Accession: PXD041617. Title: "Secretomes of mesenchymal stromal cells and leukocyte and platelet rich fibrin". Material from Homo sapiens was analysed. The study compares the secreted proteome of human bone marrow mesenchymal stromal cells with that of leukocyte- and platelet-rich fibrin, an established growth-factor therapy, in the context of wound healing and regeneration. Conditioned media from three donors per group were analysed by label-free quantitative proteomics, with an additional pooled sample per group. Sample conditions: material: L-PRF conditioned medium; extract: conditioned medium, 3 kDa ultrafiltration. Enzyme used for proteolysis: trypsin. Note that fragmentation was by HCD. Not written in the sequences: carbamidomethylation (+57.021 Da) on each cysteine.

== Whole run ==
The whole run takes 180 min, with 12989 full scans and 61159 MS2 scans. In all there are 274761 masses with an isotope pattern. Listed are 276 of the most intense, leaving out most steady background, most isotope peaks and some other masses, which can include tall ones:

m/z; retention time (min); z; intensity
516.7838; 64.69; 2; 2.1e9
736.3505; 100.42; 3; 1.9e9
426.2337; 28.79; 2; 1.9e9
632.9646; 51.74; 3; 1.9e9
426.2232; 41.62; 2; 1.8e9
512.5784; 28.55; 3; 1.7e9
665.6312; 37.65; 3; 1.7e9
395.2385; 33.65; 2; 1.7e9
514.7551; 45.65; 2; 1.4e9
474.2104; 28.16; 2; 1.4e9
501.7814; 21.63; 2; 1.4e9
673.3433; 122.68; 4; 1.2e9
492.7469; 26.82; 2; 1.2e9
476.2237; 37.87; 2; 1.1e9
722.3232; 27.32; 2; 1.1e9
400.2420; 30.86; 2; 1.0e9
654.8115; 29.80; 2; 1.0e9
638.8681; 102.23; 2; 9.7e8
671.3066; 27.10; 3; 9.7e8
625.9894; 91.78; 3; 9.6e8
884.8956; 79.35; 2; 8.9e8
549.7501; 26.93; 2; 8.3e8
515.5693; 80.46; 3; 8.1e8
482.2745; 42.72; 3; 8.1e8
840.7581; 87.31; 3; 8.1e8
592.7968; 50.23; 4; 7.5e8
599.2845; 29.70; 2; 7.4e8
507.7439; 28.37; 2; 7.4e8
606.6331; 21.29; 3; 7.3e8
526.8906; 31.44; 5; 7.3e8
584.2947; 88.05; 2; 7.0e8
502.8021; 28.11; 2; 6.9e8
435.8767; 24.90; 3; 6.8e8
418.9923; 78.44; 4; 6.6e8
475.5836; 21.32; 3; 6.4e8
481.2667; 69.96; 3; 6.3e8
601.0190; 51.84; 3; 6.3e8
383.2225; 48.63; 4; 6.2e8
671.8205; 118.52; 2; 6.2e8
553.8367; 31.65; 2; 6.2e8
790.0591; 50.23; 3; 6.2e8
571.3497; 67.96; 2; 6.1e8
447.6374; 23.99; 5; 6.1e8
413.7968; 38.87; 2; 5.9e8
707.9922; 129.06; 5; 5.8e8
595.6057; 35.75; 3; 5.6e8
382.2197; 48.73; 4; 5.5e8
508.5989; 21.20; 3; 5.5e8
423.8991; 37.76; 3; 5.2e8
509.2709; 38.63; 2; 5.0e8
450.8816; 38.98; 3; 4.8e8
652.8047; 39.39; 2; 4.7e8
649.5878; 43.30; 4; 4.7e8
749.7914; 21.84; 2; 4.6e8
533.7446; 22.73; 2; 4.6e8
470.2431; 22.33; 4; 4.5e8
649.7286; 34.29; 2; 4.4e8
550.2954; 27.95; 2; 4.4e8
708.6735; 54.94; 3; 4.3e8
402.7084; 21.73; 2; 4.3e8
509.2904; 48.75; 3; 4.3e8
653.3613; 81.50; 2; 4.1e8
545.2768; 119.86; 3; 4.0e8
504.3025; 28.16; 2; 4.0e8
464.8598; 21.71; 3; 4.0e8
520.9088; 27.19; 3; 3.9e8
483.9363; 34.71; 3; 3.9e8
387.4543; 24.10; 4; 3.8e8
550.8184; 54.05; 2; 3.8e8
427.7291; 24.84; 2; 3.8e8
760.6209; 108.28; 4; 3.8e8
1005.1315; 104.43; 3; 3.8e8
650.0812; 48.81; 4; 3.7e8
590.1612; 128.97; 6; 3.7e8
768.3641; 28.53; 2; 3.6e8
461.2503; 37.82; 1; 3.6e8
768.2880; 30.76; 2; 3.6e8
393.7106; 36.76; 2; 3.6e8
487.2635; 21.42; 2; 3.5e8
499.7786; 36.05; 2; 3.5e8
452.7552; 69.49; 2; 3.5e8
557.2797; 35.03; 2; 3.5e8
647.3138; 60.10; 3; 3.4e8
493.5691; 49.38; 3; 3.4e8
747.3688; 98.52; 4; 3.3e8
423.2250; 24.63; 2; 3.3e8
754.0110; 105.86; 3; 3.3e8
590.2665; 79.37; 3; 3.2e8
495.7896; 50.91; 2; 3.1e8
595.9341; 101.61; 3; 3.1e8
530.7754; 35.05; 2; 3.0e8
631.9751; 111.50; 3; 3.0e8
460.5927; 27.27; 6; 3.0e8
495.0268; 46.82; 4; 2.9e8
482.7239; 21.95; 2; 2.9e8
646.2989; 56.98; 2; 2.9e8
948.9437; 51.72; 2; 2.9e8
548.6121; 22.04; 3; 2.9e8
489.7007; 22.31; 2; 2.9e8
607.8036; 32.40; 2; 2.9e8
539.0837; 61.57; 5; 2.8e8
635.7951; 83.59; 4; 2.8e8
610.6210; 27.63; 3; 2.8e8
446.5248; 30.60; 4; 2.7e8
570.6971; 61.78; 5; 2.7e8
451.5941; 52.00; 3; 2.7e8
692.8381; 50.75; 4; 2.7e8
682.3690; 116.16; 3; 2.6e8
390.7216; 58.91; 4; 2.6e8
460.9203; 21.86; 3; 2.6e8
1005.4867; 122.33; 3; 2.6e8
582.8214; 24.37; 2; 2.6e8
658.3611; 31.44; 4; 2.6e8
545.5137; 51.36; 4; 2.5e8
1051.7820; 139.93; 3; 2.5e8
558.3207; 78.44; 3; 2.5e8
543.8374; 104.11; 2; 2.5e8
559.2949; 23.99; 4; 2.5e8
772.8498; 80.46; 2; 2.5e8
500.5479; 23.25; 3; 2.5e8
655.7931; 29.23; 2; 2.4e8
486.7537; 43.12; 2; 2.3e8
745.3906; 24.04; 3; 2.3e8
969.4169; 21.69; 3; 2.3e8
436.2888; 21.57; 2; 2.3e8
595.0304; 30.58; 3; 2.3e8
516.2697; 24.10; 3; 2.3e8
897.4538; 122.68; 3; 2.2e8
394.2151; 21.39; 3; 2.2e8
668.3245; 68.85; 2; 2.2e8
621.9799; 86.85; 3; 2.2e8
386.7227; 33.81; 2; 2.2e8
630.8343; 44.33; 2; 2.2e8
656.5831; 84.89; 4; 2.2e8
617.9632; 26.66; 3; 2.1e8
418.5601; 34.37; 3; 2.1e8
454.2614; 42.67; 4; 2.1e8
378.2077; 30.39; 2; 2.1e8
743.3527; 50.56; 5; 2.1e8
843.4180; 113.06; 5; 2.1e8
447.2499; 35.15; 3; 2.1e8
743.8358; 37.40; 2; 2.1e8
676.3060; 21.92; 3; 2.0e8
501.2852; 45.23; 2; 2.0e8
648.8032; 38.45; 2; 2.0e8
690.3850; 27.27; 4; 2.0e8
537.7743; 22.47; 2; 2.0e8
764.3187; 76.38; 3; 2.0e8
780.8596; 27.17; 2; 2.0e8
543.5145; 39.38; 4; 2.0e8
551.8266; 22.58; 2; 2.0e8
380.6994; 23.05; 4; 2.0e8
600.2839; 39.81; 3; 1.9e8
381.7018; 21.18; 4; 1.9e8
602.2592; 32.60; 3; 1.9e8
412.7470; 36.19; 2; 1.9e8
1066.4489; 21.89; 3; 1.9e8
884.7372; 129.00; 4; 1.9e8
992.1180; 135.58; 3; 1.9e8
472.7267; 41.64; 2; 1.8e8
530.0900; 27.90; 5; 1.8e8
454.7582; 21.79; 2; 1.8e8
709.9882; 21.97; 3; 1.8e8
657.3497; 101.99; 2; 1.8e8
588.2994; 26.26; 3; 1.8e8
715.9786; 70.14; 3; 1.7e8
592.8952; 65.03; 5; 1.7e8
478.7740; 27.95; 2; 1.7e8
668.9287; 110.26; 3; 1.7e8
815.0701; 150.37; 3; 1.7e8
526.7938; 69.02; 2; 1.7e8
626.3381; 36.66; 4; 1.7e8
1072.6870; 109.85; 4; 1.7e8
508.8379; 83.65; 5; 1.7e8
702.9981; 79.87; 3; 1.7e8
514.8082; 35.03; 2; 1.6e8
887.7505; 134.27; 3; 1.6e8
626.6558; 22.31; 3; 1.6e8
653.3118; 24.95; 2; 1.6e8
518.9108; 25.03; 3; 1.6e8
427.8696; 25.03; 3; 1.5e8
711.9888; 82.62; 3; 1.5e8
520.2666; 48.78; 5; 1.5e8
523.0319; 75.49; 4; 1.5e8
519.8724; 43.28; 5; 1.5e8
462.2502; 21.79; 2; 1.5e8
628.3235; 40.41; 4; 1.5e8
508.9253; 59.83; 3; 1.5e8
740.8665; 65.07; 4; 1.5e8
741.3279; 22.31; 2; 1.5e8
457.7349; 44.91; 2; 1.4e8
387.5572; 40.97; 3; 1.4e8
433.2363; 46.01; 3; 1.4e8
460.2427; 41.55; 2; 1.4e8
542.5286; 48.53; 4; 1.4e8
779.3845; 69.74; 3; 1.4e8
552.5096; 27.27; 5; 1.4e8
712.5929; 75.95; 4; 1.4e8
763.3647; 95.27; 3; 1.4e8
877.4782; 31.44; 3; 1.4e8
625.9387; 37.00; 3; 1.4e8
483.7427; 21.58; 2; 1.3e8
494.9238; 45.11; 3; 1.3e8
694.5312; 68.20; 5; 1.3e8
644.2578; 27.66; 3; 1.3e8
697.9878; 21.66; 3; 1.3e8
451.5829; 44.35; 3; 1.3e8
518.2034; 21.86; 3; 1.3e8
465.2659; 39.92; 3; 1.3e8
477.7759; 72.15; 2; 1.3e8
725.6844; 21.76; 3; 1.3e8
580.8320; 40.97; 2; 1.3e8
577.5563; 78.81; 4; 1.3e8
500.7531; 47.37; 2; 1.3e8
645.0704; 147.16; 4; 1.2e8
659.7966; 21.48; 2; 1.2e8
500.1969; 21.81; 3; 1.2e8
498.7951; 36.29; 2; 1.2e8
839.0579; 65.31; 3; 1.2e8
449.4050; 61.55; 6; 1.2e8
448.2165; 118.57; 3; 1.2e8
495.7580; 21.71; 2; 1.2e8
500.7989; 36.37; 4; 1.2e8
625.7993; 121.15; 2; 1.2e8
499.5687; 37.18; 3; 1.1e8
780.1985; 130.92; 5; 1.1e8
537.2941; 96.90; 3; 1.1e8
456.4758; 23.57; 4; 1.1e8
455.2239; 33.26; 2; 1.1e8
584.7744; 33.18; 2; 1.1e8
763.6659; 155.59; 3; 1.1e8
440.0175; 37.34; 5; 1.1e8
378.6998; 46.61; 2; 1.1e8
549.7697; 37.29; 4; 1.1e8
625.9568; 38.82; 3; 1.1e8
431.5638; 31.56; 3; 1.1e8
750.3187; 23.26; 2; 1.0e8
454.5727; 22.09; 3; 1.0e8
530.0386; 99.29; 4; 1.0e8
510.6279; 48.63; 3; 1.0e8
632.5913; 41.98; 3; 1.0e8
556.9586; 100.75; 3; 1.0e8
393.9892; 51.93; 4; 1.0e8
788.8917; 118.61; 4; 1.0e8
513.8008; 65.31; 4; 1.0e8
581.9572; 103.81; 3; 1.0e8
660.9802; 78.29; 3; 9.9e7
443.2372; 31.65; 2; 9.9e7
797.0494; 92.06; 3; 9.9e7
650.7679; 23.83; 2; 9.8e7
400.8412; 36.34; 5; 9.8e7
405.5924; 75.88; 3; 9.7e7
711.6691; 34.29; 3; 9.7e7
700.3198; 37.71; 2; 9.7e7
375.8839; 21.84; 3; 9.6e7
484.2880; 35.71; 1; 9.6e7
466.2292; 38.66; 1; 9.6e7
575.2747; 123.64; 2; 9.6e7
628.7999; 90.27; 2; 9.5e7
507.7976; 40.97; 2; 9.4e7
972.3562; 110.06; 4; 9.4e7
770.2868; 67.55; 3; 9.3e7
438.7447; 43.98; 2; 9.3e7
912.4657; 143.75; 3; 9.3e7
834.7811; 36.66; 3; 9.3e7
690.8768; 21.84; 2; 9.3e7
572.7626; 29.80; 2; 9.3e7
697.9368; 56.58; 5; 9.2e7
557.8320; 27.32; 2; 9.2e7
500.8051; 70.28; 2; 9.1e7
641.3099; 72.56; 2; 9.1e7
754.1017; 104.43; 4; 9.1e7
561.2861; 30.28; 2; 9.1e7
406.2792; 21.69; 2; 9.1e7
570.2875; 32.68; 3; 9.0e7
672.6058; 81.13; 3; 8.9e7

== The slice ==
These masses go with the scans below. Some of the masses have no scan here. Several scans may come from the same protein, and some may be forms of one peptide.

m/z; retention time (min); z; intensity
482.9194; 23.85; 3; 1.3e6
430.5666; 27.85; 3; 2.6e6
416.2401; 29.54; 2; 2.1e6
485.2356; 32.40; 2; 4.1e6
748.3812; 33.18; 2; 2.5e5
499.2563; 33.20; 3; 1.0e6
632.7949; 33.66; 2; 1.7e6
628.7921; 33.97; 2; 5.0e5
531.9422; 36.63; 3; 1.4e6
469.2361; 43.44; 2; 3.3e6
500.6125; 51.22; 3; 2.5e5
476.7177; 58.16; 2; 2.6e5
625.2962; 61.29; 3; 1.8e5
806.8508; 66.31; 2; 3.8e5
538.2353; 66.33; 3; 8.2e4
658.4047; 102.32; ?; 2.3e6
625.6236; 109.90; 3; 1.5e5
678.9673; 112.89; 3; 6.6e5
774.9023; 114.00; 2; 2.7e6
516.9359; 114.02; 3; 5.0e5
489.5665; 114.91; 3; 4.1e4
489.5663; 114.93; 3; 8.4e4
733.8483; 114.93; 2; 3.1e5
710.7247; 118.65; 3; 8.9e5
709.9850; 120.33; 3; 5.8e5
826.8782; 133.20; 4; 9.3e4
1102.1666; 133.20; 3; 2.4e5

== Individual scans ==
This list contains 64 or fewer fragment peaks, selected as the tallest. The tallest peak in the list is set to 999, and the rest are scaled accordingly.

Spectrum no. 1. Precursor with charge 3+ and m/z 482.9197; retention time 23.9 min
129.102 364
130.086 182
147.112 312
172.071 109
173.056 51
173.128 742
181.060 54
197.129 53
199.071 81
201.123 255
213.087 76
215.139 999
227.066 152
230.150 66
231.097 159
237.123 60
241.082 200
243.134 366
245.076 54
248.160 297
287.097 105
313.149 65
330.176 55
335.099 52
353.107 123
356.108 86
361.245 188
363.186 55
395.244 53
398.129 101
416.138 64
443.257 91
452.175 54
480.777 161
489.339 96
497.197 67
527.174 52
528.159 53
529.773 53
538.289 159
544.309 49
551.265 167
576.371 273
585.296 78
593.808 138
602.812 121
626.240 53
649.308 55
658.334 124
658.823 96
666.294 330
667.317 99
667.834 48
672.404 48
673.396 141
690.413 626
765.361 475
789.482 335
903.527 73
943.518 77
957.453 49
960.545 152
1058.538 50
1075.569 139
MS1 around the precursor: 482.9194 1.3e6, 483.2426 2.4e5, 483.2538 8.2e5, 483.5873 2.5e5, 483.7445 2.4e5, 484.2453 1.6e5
Labelled peaks:
147.112,y1 +K
248.160,y2 +T
361.245,y3 +L
489.339,y4 +K
576.371,y5 +S
690.413,y6 +N
789.482,y7 +V
395.244,y7++
903.527,y8 +N
960.545,y9 +G
480.777,y9++
1075.569,y10 +D
538.289,y10++
602.812,y11++ +E
243.134,b2 +LE
129.102,y1-H2O
130.086,y1-NH3
230.150,y2-H2O
672.404,y6-H2O
443.257,y8-H2O++
943.518,y9-NH3
1058.538,y10-NH3
529.773,y10-NH3++
593.808,y11-H2O++
658.334,y12-H2O++
658.823,y12-NH3++
215.139,a2
172.071,internal-GN
173.056,internal-DG
227.066,internal-ED-H2O
245.076,internal-ED
287.097,internal-DGN
330.176,internal-NSK
416.138,internal-EDGN
Ranked matches:
1. LEEDGNVNSKLTK (near certain, 99%)

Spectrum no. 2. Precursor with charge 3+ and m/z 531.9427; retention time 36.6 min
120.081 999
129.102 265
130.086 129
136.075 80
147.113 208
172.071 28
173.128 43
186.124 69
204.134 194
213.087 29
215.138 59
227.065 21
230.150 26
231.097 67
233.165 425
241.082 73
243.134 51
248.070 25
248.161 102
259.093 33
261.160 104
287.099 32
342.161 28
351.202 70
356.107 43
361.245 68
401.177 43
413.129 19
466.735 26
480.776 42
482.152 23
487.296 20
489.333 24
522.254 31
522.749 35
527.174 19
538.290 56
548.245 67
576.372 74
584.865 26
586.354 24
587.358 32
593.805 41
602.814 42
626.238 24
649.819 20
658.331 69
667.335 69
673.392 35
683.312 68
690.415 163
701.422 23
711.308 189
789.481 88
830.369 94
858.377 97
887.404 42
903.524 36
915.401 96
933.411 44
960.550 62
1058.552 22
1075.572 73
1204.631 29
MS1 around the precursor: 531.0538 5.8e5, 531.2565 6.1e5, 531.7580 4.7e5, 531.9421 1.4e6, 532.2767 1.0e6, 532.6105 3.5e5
Against scan 1, the neutral mass is about 147.07 Da heavier. Shared peaks include scan 1's y6, y7, y8, y9, y9++, y10, y10++ and y11++.
Labelled peaks:
147.113,y1 +K
248.161,y2 +T
361.245,y3 +L
489.333,y4 +K
576.372,y5 +S
690.415,y6 +N
789.481,y7 +V
903.524,y8 +N
960.550,y9 +G
480.776,y9++
1075.572,y10 +D
538.290,y10++
1204.631,y11 +E
602.814,y11++
667.335,y12++ +E
261.160,b2 +FL
129.102,y1-H2O
130.086,y1-NH3
230.150,y2-H2O
673.392,y6-NH3
1058.552,y10-NH3
593.805,y11-H2O++
658.331,y12-H2O++
233.165,a2
172.071,internal-GN
215.138,internal-LT
231.097,internal-EE-CO
241.082,internal-EE-H2O
243.134,internal-LE
259.093,internal-EE
287.099,internal-DGN
120.081,imm F
Ranked matches:
1. FLEEDGNVNSKLTK (near certain, 99%)

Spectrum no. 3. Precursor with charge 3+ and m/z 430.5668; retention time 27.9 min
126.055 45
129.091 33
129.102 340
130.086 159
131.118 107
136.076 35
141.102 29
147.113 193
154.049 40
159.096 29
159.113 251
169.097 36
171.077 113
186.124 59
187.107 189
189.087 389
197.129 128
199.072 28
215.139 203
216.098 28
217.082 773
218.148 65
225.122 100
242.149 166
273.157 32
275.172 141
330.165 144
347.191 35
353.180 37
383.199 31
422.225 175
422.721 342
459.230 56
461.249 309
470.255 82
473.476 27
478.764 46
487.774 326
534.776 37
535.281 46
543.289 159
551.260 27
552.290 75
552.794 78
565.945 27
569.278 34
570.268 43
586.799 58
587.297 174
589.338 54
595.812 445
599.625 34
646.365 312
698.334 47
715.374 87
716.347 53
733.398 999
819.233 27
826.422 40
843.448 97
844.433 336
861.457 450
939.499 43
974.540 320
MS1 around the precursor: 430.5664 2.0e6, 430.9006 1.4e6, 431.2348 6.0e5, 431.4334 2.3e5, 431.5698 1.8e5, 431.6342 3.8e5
Labelled peaks:
147.113,y1 +K
218.148,y2 +A
275.172,y3 +G
461.249,y4 +W
589.338,y5 +K
646.365,y6 +G
733.398,y7 +S
861.457,y8 +Q
974.540,y9 +L
487.774,y9++
552.290,y10++ +E
595.812,y11++ +S
187.107,b2 +VS
129.102,y1-H2O
130.086,y1-NH3
843.448,y8-H2O
844.433,y8-NH3
422.225,y8-H2O++
422.721,y8-NH3++
478.764,y9-H2O++
543.289,y10-H2O++
586.799,y11-H2O++
587.297,y11-NH3++
169.097,b2-H2O
159.113,a2
186.124,internal-GK
189.087,internal-SE-CO
199.072,internal-SE-H2O
216.098,internal-QS
217.082,internal-SE
242.149,internal-LQ
273.157,internal-SGK
330.165,internal-SEL
552.794,y10++ M+1
Ranked matches:
1. VSELQSGKWGAK (near certain, 99%)

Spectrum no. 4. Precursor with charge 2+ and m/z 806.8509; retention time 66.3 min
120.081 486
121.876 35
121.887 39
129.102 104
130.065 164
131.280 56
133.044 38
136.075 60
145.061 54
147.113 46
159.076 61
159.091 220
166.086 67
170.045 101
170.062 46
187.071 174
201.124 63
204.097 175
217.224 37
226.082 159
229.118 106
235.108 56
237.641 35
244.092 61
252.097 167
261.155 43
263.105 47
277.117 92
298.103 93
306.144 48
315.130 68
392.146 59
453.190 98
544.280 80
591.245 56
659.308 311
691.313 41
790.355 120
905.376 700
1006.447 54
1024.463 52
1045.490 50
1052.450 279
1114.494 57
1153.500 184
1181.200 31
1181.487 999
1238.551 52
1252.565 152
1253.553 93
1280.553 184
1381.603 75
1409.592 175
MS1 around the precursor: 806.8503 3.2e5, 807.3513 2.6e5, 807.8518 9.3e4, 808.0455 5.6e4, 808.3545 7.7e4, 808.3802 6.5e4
Labelled peaks:
204.097,y2 +NA
544.280,b5
659.308,b6 +D
790.355,b7 +M
905.376,b8 +D
453.190,b8++
1052.450,b9 +F
1181.487,b10 +E
591.245,b10++
1280.553,b11 +V
1409.592,b12 +E
187.071,y2-NH3
315.130,y3-H2O
1252.565,a11
1381.603,a12
201.124,internal-EV-CO
226.082,internal-EN-H2O
229.118,internal-EV
244.092,internal-EN
277.117,internal-FE
392.146,internal-DFE
120.081,imm F
Ranked matches:
1. SRSNVDMDFEVENA (near certain, 99%)

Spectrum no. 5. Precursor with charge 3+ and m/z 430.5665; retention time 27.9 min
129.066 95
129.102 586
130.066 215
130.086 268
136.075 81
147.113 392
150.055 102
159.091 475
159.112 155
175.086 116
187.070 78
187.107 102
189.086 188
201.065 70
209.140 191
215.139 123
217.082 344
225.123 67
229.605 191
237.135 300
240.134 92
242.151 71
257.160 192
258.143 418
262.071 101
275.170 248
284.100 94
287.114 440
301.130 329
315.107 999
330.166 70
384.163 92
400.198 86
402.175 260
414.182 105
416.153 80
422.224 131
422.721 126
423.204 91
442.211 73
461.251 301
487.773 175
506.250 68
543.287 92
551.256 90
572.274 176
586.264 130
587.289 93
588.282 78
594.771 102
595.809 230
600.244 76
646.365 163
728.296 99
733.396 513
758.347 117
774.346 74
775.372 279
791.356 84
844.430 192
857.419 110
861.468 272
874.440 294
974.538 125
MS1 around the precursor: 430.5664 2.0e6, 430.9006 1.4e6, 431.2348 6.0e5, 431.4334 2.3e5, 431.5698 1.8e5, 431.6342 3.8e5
The same precursor as scan 3 and at about the same time. The peaks in common include scan 3's y1, y3, y4, y6, y7, y9, y9++ and y11++.
Labelled peaks:
147.113,y1 +K
275.170,y3 +GA
461.251,y4 +W
646.365,y6 +GK
733.396,y7 +S
974.538,y9 +LQ
487.773,y9++
595.809,y11++ +SE
187.107,b2 +VS
129.102,y1-H2O
130.086,y1-NH3
257.160,y3-H2O
258.143,y3-NH3
844.430,y8-NH3
422.224,y8-H2O++
422.721,y8-NH3++
543.287,y10-H2O++
159.112,a2
330.166,internal-SEL
159.091,imm W
Ranked matches:
1. VSELQSGKWGAK (near certain, 99%)

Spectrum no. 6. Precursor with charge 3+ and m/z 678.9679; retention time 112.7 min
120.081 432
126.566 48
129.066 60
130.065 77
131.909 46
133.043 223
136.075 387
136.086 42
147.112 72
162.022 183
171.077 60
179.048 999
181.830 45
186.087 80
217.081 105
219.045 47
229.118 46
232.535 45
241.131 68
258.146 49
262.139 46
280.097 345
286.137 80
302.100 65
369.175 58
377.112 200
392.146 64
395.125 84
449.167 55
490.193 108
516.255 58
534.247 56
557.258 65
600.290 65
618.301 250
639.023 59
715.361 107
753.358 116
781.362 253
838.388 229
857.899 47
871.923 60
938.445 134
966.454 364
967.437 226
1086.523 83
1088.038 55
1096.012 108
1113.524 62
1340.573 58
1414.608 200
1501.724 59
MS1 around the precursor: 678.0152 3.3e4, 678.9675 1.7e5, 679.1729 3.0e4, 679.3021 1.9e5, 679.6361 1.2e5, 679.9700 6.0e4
Labelled peaks:
179.048,y1 +C
280.097,y2 +T
395.125,y3 +D
967.437,y16++
618.301,b5
781.362,b6 +Y
838.388,b7 +G
966.454,b8 +Q
1113.524,b9 +F
557.258,b9++
1414.608,b12 +EDG
377.112,y3-H2O
490.193,y4-H2O
241.131,b2-NH3
600.290,b5-H2O
1340.573,b11-NH3
186.087,internal-GQ
217.081,internal-DT
229.118,internal-LD
302.100,internal-EDG
392.146,internal-FED
449.167,internal-FEDG
120.081,imm F
133.043,imm C(cam)
136.075,imm Y
Ranked matches:
1. TRSWSYGQFEDGILDTC (near certain, 99%)

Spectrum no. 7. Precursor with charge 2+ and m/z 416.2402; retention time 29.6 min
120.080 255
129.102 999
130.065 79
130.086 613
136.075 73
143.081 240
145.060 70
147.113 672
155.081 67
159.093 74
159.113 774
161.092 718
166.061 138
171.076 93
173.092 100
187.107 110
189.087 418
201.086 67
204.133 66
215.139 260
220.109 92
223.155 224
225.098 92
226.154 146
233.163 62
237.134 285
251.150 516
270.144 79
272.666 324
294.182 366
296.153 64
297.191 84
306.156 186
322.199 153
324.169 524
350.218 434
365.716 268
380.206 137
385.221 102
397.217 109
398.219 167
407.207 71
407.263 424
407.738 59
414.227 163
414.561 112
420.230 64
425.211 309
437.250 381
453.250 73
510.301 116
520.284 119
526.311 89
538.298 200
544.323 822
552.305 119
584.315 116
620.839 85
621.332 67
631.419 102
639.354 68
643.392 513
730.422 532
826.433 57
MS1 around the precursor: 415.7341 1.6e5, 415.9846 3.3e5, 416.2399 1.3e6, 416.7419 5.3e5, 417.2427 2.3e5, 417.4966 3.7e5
Labelled peaks:
147.113,y1 +K
294.182,y2 +F
407.263,y3 +L
544.323,y4 +H
272.666,y4++
643.392,y5 +V
322.199,y5++
730.422,y6 +S
365.716,y6++
189.087,b2 +TS
425.211,b4 +VH
538.298,b5 +L
129.102,y1-H2O
130.086,y1-NH3
526.311,y4-H2O
171.076,b2-H2O
270.144,b3-H2O
407.207,b4-H2O
520.284,b5-H2O
161.092,a2
397.217,a4
510.301,a5
159.113,internal-SV-CO
187.107,internal-SV
223.155,internal-HL-CO
237.134,internal-VH
251.150,internal-HL
306.156,internal-SVH-H2O
324.169,internal-SVH
350.218,internal-VHL
398.219,internal-HLF
437.250,internal-SVHL
120.080,imm F
Ranked matches:
1. TSVHLFK (near certain, 99%)

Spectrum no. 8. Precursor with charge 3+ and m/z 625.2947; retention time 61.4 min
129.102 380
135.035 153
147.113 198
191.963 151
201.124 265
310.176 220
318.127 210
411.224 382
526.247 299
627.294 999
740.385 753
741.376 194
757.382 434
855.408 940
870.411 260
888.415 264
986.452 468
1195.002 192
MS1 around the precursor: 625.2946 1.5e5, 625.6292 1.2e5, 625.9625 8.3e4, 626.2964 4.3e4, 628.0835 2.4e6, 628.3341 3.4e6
Labelled peaks:
147.113,y1 +K
310.176,y2 +Y
411.224,y3 +T
526.247,y4 +D
627.294,y5 +T
740.385,y6 +I
855.408,y7 +D
986.452,y8 +M
757.382,b8
888.415,b9 +M
129.102,y1-H2O
870.411,b9-H2O
318.127,internal-TDT
Ranked matches:
1. TKQIGGDGMMDITDTYK (near certain, 99%)

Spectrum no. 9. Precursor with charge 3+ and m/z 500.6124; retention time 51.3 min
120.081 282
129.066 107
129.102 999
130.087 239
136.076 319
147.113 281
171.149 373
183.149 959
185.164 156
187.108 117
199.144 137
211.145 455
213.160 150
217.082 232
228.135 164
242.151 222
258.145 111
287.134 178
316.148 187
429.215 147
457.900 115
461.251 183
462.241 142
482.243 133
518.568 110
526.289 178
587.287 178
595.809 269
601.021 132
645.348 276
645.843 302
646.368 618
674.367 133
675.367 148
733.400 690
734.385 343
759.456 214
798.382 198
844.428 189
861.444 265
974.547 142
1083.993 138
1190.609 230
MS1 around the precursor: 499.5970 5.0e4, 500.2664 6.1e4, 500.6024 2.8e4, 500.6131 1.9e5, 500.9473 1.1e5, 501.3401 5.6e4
Against scan 3, this peptide measures about 210.14 Da heavier. Recurring here: scan 3's y1, y4, y6, y7, y9 and y11++.
Labelled peaks:
147.113,y1 +K
461.251,y4 +WGA
646.368,y6 +GK
733.400,y7 +S
974.547,y9 +LQ
1190.609,y11 +SE
595.809,y11++
645.348,y12++ +V
211.145,b2 +PI
526.289,b5 +VSE
129.102,y1-H2O
130.087,y1-NH3
258.145,y3-NH3
844.428,y8-NH3
183.149,a2
129.066,internal-GA
185.164,internal-IV-CO
187.108,internal-VS
213.160,internal-IV
217.082,internal-SE
242.151,internal-LQ
316.148,internal-VSE
Ranked matches:
1. PIVSELQSGKWGAK (near certain, 99%)

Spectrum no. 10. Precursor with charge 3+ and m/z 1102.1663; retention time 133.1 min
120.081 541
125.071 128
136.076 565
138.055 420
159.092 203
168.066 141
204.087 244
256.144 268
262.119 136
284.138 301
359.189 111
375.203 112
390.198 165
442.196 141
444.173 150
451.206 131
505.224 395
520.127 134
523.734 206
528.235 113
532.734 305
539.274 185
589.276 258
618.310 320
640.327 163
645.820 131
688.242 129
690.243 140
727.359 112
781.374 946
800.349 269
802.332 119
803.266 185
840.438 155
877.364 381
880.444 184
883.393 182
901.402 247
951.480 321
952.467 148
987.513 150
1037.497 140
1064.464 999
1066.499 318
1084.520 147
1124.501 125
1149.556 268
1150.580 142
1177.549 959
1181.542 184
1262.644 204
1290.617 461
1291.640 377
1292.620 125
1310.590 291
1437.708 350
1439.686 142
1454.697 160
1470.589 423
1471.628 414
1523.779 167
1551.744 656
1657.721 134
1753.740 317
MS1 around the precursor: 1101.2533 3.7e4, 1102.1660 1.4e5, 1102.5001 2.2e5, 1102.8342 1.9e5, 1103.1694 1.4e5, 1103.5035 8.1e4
Labelled peaks:
390.198,y3 +NEK
505.224,y4 +D
618.310,y5 +L
781.374,y6 +Y
880.444,y7 +V
951.480,y8 +A
1066.499,y9 +D
1181.542,y10 +D
1310.590,y11 +E
1470.589,y12 +C
1753.740,y14 +PW
877.364,y14++
800.349,b7
901.402,b8 +T
451.206,b8++
1064.464,b9 +Y
532.734,b9++
1177.549,b10 +I
589.276,b10++
1290.617,b11 +L
645.820,b11++
1437.708,b12 +F
1551.744,b13 +N
883.393,b8-H2O
442.196,b8-H2O++
523.734,b9-H2O++
1149.556,a10
1262.644,a11
256.144,internal-PW-CO
262.119,internal-FN
284.138,internal-PW
375.203,internal-LFN
444.173,internal-PWC
688.242,internal-PWCED
803.266,internal-PWCEDD
120.081,imm F
136.076,imm Y
159.092,imm W
Ranked matches:
1. SRNPETDTYILFNPWCEDDAVYLDNEK (near certain, 99%)

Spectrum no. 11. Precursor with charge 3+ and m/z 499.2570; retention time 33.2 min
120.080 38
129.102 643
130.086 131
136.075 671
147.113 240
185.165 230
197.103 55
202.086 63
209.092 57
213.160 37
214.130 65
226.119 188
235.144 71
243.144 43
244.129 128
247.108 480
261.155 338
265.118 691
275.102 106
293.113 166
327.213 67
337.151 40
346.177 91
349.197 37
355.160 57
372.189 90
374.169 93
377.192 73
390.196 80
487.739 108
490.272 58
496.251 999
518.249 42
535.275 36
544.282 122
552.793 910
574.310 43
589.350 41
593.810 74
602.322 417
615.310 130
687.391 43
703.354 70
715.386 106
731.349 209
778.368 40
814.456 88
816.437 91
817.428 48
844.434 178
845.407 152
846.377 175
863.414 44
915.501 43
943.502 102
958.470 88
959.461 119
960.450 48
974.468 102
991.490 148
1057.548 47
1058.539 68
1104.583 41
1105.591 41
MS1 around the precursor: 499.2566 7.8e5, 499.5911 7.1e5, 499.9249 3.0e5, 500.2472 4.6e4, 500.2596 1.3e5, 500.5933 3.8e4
Labelled peaks:
147.113,y1 +K
261.155,y2 +N
390.196,y3 +E
518.249,y4 +Q
615.310,y5 +P
778.368,y6 +Y
991.490,y8 +GR
496.251,y8++
1104.583,y9 +I
552.793,y9++
602.322,y10++ +V
293.113,b2 +EY
129.102,y1-H2O
130.086,y1-NH3
243.144,y2-H2O
244.129,y2-NH3
372.189,y3-H2O
974.468,y8-NH3
487.739,y8-NH3++
593.810,y10-NH3++
275.102,b2-H2O
374.169,b3-H2O
544.282,b5-H2O
265.118,a2
185.165,internal-VI-CO
213.160,internal-VI
214.130,internal-GR
226.119,internal-PQ
327.213,internal-IGR
337.151,internal-PQE-H2O
355.160,internal-PQE
377.192,internal-GRY
136.075,imm Y
1105.591,y9 M+1
Ranked matches:
1. EYVIGRYPQENK (near certain, 99%)

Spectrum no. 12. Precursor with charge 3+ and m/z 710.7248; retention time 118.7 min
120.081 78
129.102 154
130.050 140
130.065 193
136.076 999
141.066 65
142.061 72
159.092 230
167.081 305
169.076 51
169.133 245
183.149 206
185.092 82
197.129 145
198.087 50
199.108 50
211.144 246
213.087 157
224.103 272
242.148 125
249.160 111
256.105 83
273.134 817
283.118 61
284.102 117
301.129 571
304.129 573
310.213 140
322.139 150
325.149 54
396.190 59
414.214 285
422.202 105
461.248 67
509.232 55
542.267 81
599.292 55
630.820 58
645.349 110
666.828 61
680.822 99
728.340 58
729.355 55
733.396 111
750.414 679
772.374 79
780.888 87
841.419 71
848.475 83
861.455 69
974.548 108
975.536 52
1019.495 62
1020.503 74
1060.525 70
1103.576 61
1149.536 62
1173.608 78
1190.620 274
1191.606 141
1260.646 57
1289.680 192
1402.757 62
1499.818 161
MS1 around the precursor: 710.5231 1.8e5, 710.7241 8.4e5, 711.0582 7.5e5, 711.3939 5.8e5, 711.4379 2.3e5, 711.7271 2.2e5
Compared with scan 9, the neutral mass is about 630.34 Da heavier. Recurring here: that scan's y4, y7, y9, y11 and y12++.
Labelled peaks:
461.248,y4
733.396,y7 +SGK
861.455,y8 +Q
974.548,y9 +L
1103.576,y10 +E
1190.620,y11 +S
1289.680,y12 +V
645.349,y12++
1402.757,y13 +I
1499.818,y14 +P
750.414,y14++
848.475,y16++ +PV
322.139,b3 +GTY
129.102,y1-H2O
141.066,b2-H2O
304.129,b3-H2O
310.213,internal-IPV
136.076,imm Y
159.092,imm W
Ranked matches:
1. GTYIPVPIVSELQSGKWGAK (near certain, 99%)

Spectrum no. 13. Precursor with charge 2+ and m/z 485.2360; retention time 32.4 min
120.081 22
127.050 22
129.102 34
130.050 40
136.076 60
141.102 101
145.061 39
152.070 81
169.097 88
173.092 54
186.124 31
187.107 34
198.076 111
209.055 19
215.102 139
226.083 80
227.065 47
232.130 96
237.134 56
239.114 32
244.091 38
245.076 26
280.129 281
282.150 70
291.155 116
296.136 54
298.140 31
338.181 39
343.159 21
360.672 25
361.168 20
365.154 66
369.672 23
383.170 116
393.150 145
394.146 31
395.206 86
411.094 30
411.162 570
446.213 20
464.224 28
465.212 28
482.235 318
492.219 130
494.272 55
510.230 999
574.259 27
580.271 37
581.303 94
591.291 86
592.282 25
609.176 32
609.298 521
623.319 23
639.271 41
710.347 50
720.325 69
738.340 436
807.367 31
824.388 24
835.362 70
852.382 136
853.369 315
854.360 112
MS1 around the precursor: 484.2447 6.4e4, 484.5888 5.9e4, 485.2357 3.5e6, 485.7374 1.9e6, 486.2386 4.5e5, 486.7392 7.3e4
Labelled peaks:
232.130,y2 +NV
361.168,y3 +E
411.162,b4
510.230,b5 +V
609.298,b6 +V
738.340,b7 +E
369.672,b7++
852.382,b8 +N
215.102,y2-NH3
343.159,y3-H2O
393.150,b4-H2O
492.219,b5-H2O
591.291,b6-H2O
720.325,b7-H2O
360.672,b7-H2O++
835.362,b8-NH3
145.061,a2
383.170,a4
482.235,a5
581.303,a6
710.347,a7
824.388,a8
226.083,internal-EN-H2O
237.134,internal-HV
239.114,internal-TH
244.091,internal-EN
296.136,internal-GTH
338.181,internal-THV
Ranked matches:
1. DGTHVVENV (near certain, 99%)

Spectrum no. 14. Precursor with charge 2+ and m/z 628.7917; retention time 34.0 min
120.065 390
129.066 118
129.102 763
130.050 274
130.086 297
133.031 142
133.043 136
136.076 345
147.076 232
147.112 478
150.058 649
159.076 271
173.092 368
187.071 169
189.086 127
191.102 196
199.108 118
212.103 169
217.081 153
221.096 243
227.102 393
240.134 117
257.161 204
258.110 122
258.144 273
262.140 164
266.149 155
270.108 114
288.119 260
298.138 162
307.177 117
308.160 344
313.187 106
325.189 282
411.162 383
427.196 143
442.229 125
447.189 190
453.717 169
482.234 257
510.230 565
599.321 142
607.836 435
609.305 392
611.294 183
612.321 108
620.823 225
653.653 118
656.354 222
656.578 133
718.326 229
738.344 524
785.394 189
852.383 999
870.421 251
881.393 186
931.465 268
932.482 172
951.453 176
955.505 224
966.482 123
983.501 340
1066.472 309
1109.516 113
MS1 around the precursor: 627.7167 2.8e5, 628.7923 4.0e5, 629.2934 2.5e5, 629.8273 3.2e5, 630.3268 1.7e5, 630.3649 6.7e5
Against scan 13, the neutral mass is about 287.11 Da heavier. Shared peaks include that scan's b4, b5, b6, b7 and b8.
Labelled peaks:
120.065,y1 +T
191.102,y2 +A
411.162,b4
510.230,b5 +V
609.305,b6 +V
738.344,b7 +E
852.383,b8 +N
951.453,b9 +V
1066.472,b10 +D
173.092,y2-H2O
288.119,y3-H2O
482.234,a5
442.229,internal-VVEN
Ranked matches:
1. DGTHVVENVDAT (near certain, 99%)

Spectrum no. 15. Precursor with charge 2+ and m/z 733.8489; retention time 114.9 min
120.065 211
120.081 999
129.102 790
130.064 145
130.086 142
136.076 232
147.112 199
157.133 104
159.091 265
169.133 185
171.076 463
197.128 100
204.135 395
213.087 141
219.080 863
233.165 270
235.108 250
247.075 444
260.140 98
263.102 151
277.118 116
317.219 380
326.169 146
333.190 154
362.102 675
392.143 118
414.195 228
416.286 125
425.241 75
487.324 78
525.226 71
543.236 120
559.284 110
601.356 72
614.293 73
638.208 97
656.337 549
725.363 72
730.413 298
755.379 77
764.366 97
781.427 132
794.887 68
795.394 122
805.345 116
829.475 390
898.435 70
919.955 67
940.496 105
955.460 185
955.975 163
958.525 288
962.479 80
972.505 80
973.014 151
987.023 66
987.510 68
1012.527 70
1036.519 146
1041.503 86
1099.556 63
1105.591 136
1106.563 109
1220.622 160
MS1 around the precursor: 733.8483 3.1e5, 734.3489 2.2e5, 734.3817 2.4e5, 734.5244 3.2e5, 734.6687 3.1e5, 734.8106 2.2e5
Labelled peaks:
147.112,y1 +K
204.135,y2 +G
317.219,y3 +L
416.286,y4 +V
487.324,y5 +A
601.356,y6 +N
730.413,y7 +E
829.475,y8 +V
958.525,y9 +E
1105.591,y10 +F
1220.622,y11 +D
247.075,b2 +DM
362.102,b3 +D
638.208,b5 +FE
129.102,y1-H2O
130.086,y1-NH3
940.496,y9-H2O
219.080,a2
235.108,internal-DF-CO
263.102,internal-DF
277.118,internal-FE
392.143,internal-DFE
414.195,internal-VENA
120.081,imm F
Ranked matches:
1. DMDFEVENAVLGK (near certain, 99%)

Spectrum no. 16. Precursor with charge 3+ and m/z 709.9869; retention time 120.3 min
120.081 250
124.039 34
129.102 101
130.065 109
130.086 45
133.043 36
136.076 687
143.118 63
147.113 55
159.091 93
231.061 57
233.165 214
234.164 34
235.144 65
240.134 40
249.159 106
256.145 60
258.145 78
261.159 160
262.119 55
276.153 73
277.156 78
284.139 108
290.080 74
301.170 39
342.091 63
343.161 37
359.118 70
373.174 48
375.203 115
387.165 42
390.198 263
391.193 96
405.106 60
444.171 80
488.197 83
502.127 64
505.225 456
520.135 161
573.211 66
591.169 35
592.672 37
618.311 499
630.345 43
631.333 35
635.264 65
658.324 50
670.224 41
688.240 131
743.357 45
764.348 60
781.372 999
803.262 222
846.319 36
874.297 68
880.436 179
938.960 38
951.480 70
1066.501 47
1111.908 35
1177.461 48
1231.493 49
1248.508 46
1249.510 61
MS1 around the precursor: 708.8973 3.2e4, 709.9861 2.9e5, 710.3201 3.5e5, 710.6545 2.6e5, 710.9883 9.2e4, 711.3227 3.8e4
Against scan 10, this peptide measures about 1176.54 Da lighter. Shared peaks include scan 10's y3, y4, y5, y6, y7, y8 and y9. Shifted by that mass: that scan's b13 to 375.203 (b3 here).
Labelled peaks:
147.113,y1 +K
276.153,y2 +E
390.198,y3 +N
505.225,y4 +D
618.311,y5 +L
781.372,y6 +Y
391.193,y6++
880.436,y7 +V
951.480,y8 +A
1066.501,y9 +D
261.159,b2 +LF
375.203,b3 +N
658.324,b5 +PW
1177.461,b9
1248.508,b10 +A
129.102,y1-H2O
130.086,y1-NH3
258.145,y2-H2O
373.174,y3-NH3
488.197,y4-NH3
764.348,y6-NH3
1231.493,b10-NH3
233.165,a2
231.061,internal-DD
249.159,internal-YL-CO
256.145,internal-PW-CO
262.119,internal-FN
277.156,internal-YL
284.139,internal-PW
290.080,internal-CE
343.161,internal-LDN
359.118,internal-DNE
405.106,internal-CED
444.171,internal-PWC
520.135,internal-CEDD
573.211,internal-PWCE
688.240,internal-PWCED
803.262,internal-PWCEDD
120.081,imm F
133.043,imm C(cam)
136.076,imm Y
159.091,imm W
1249.510,b10 M+1
Ranked matches:
1. LFNPWCEDDAVYLDNEK (very likely, 90%)

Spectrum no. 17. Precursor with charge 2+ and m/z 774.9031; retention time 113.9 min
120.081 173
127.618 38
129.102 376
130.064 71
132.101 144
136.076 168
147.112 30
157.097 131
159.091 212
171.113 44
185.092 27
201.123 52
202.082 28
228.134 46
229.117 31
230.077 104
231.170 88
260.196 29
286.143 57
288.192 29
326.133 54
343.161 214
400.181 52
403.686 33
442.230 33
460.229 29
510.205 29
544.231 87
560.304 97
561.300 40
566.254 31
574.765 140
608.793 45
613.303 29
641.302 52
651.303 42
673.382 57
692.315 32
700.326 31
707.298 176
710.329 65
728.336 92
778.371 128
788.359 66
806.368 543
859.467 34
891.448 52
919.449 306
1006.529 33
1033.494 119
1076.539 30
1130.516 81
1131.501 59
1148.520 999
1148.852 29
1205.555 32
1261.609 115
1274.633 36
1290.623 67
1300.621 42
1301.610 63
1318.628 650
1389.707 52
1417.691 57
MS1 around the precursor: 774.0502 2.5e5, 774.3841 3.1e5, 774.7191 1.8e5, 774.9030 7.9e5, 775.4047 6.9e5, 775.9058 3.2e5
Labelled peaks:
132.101,y1 +I
231.170,y2 +V
288.192,y3 +G
544.231,b4
707.298,b5 +Y
806.368,b6 +V
403.686,b6++
919.449,b7 +L
460.229,b7++
1033.494,b8 +N
1148.520,b9 +D
574.765,b9++
1261.609,b10 +I
1318.628,b11 +G
1417.691,b12 +V
788.359,b6-H2O
1130.516,b9-H2O
1131.501,b9-NH3
566.254,b9-NH3++
1300.621,b11-H2O
1301.610,b11-NH3
651.303,b11-NH3++
778.371,a6
1290.623,a11
1389.707,a12
129.102,internal-GV-CO
157.097,internal-GV
171.113,internal-IG
201.123,internal-DI-CO
202.082,internal-ND-CO
228.134,internal-LN
229.117,internal-DI
230.077,internal-ND
343.161,internal-LND
400.181,internal-NDIG
442.230,internal-VLND
136.076,imm Y
Ranked matches:
1. EREEYVLNDIGVI (near certain, 99%)

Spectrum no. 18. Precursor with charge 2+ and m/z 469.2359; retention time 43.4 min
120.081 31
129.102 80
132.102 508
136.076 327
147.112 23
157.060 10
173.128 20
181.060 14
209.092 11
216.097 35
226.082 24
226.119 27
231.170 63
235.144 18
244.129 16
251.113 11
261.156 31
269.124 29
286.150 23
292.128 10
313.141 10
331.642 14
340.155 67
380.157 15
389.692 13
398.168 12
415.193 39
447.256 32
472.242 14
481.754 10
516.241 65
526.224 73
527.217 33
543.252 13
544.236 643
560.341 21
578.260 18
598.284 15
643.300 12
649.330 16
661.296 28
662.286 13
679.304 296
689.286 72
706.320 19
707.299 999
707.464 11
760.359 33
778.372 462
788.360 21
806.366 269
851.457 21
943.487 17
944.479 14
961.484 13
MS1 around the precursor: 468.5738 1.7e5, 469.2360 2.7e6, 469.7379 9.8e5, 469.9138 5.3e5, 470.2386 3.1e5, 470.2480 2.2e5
Against scan 17, the neutral mass is about 611.33 Da lighter. Shared peaks include scan 17's b4, b5, b6, y1 and y2.
Labelled peaks:
132.102,y1 +L
231.170,y2 +V
286.150,b2 +ER
415.193,b3 +E
544.236,b4 +E
707.299,b5 +Y
806.366,b6 +V
269.124,b2-NH3
398.168,b3-NH3
526.224,b4-H2O
689.286,b5-H2O
788.360,b6-H2O
516.241,a4
679.304,a5
778.372,a6
578.260,internal-REEY
136.076,imm Y
Ranked matches:
1. EREEYVL (near certain, 98%)

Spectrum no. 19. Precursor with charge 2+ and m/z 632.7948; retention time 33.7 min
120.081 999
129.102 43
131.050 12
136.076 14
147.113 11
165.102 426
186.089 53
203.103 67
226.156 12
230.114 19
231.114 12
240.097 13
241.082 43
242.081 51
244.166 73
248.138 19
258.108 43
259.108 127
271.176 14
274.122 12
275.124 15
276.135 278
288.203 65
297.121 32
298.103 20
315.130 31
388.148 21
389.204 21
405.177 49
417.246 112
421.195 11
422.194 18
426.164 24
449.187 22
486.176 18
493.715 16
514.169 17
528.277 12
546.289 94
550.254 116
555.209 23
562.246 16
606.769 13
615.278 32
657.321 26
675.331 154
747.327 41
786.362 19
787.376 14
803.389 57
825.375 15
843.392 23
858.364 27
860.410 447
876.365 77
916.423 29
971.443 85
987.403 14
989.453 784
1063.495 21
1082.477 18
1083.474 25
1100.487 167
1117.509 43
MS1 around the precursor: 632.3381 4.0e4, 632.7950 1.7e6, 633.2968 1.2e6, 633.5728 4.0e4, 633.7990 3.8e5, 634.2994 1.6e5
Labelled peaks:
288.203,y2 +RL
417.246,y3 +E
546.289,y4 +E
675.331,y5 +E
803.389,y6 +Q
860.410,y7 +G
989.453,y8 +E
1117.509,y9 +Q
276.135,b2 +FQ
405.177,b3 +E
271.176,y2-NH3
528.277,y4-H2O
657.321,y5-H2O
786.362,y6-NH3
843.392,y7-NH3
422.194,y7-NH3++
971.443,y8-H2O
1100.487,y9-NH3
550.254,y9-H2O++
259.108,b2-NH3
388.148,b3-NH3
248.138,a2
186.089,internal-GQ
230.114,internal-QE-CO
240.097,internal-QE-H2O
258.108,internal-QE
297.121,internal-QEG-H2O
315.130,internal-QEG
120.081,imm F
Ranked matches:
1. FQEGQEEERL (near certain, 99%)

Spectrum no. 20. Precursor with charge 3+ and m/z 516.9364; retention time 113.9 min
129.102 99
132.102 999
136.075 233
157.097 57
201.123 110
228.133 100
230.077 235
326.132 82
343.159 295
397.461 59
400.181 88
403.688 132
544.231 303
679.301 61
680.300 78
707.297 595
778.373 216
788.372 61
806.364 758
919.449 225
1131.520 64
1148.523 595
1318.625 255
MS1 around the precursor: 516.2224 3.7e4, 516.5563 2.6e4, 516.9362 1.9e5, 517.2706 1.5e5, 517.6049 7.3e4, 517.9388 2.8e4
The same neutral mass as scan 17, at another charge and at about the same time. The peaks in common include that scan's b4, b5, b6, b6++, b7, b9, b11 and y1.
Labelled peaks:
132.102,y1 +I
544.231,b4
707.297,b5 +Y
806.364,b6 +V
403.688,b6++
919.449,b7 +L
1148.523,b9 +ND
1318.625,b11 +IG
679.301,a5
778.373,a6
129.102,internal-GV-CO
157.097,internal-GV
228.133,internal-LN
230.077,internal-ND
343.159,internal-LND
400.181,internal-NDIG
136.075,imm Y
Ranked matches:
1. EREEYVLNDIGVI (near certain, 99%)

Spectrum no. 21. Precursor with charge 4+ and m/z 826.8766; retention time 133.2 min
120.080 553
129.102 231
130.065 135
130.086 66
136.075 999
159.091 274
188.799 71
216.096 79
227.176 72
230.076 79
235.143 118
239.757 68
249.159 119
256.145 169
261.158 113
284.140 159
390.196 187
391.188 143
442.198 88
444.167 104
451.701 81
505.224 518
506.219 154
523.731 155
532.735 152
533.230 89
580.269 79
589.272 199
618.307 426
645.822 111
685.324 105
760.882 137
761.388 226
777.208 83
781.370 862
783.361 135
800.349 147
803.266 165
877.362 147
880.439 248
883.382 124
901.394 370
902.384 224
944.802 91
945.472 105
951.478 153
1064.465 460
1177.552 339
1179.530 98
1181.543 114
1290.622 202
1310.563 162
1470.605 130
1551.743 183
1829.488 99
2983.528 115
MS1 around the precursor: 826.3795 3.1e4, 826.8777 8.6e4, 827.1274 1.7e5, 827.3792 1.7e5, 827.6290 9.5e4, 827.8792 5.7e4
The same neutral mass as scan 10, in a different charge state and at about the same time. Recurring here: scan 10's y5, y6, y7, y8, y10, y11, y12 and y14++.
Labelled peaks:
390.196,y3 +NEK
505.224,y4 +D
618.307,y5 +L
781.370,y6 +Y
391.188,y6++
880.439,y7 +V
951.478,y8 +A
1181.543,y10 +DD
1310.563,y11 +E
1470.605,y12 +C
877.362,y14++ +PW
685.324,b6
800.349,b7 +D
901.394,b8 +T
1064.465,b9 +Y
532.735,b9++
1177.552,b10 +I
589.272,b10++
1290.622,b11 +L
645.822,b11++
1551.743,b13 +FN
129.102,y1-H2O
130.086,y1-NH3
883.382,b8-H2O
442.198,b8-H2O++
523.731,b9-H2O++
580.269,b10-H2O++
227.176,internal-IL
230.076,internal-DN
256.145,internal-PW-CO
261.158,internal-LF
284.140,internal-PW
444.167,internal-PWC
506.219,internal-YLDN
803.266,internal-PWCEDD
120.080,imm F
136.075,imm Y
159.091,imm W
Ranked matches:
1. SRNPETDTYILFNPWCEDDAVYLDNEK (near certain, 99%)

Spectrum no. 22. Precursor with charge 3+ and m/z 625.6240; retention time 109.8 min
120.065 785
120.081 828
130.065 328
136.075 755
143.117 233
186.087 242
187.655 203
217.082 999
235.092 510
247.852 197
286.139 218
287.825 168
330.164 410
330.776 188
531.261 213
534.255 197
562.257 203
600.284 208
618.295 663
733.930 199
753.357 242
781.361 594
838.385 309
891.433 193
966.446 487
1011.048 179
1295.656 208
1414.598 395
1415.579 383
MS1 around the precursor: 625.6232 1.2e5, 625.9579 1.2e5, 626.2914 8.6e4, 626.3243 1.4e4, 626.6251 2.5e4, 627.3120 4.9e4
Against scan 6, this peptide measures about 160.03 Da lighter. Shared peaks include scan 6's b5, b6, b7, b8 and b12. Shifted by that mass: scan 6's y2 to 120.065 (y1 here), y3 to 235.092 (y2 here).
Labelled peaks:
120.065,y1 +T
235.092,y2 +D
531.261,b4
618.295,b5 +S
781.361,b6 +Y
838.385,b7 +G
966.446,b8 +Q
1414.598,b12
217.082,y2-H2O
330.164,y3-H2O
600.284,b5-H2O
186.087,internal-GQ
286.139,internal-DGI
120.081,imm F
136.075,imm Y
Ranked matches:
1. TRSWSYGQFEDGILDT (near certain, 99%)

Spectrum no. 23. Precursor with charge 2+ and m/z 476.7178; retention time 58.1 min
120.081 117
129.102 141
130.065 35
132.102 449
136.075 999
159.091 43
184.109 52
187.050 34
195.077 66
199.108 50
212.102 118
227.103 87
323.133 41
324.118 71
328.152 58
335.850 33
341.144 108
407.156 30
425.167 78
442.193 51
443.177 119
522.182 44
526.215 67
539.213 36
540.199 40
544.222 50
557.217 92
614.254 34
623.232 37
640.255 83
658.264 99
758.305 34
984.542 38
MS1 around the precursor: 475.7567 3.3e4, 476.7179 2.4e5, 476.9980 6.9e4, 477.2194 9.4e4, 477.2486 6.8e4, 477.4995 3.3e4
Labelled peaks:
132.102,y1 +I
212.102,b2 +NP
341.144,b3 +E
442.193,b4 +T
557.217,b5 +D
658.264,b6 +T
195.077,b2-NH3
323.133,b3-H2O
324.118,b3-NH3
425.167,b4-NH3
539.213,b5-H2O
640.255,b6-H2O
184.109,a2
199.108,internal-PE-CO
227.103,internal-PE
328.152,internal-PET
443.177,internal-PETD
544.222,internal-PETDT
136.075,imm Y
Ranked matches:
1. NPETDTYI (near certain, 99%)

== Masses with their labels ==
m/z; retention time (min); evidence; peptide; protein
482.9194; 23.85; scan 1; LEEDGNVNSKLTK; F13A1
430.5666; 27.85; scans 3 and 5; VSELQSGKWGAK; F13A1
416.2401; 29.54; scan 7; TSVHLFK; F13A1
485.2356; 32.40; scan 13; DGTHVVENV; F13A1
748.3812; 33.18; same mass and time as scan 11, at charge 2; EYVIGRYPQENK; F13A1
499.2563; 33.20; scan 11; EYVIGRYPQENK; F13A1
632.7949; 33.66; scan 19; FQEGQEEERL; F13A1
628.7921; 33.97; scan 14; DGTHVVENVDAT; F13A1
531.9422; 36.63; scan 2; FLEEDGNVNSKLTK; F13A1
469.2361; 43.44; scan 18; EREEYVL; F13A1 (or a close relative)
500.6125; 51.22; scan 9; PIVSELQSGKWGAK; F13A1
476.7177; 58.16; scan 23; NPETDTYI; F13A1
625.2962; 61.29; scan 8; TKQIGGDGMMDITDTYK; F13A1
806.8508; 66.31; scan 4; SRSNVDMDFEVENA; F13A1
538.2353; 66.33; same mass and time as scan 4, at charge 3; SRSNVDMDFEVENA; F13A1
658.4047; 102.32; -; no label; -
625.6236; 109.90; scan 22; TRSWSYGQFEDGILDT; F13A1
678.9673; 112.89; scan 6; TRSWSYGQFEDGILDTC; F13A1
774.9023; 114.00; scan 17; EREEYVLNDIGVI; F13A1
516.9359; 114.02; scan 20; EREEYVLNDIGVI; F13A1
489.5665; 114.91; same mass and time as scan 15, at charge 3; DMDFEVENAVLGK; F13A1
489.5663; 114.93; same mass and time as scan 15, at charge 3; DMDFEVENAVLGK; F13A1
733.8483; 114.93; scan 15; DMDFEVENAVLGK; F13A1
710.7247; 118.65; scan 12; GTYIPVPIVSELQSGKWGAK; F13A1
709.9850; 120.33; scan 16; LFNPWCEDDAVYLDNEK; F13A1
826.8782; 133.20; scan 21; SRNPETDTYILFNPWCEDDAVYLDNEK; F13A1
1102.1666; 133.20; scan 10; SRNPETDTYILFNPWCEDDAVYLDNEK; F13A1

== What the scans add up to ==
- Scans 1, 2, 3, 4, 5, 6, 7, 8, 9, 10, 11, 12, 13, 14, 15, 16, 17, 18, 19, 20, 21, 22 and 23: 20 peptides of Coagulation factor XIII A chain (F13A1, P00488). These scans cover residues 49-55, 103-134, 174-213, 223-239, 354-367, 448-459, 467-493 and 515-532 of its 732 residues. 1 of the peptides could also come from a close relative.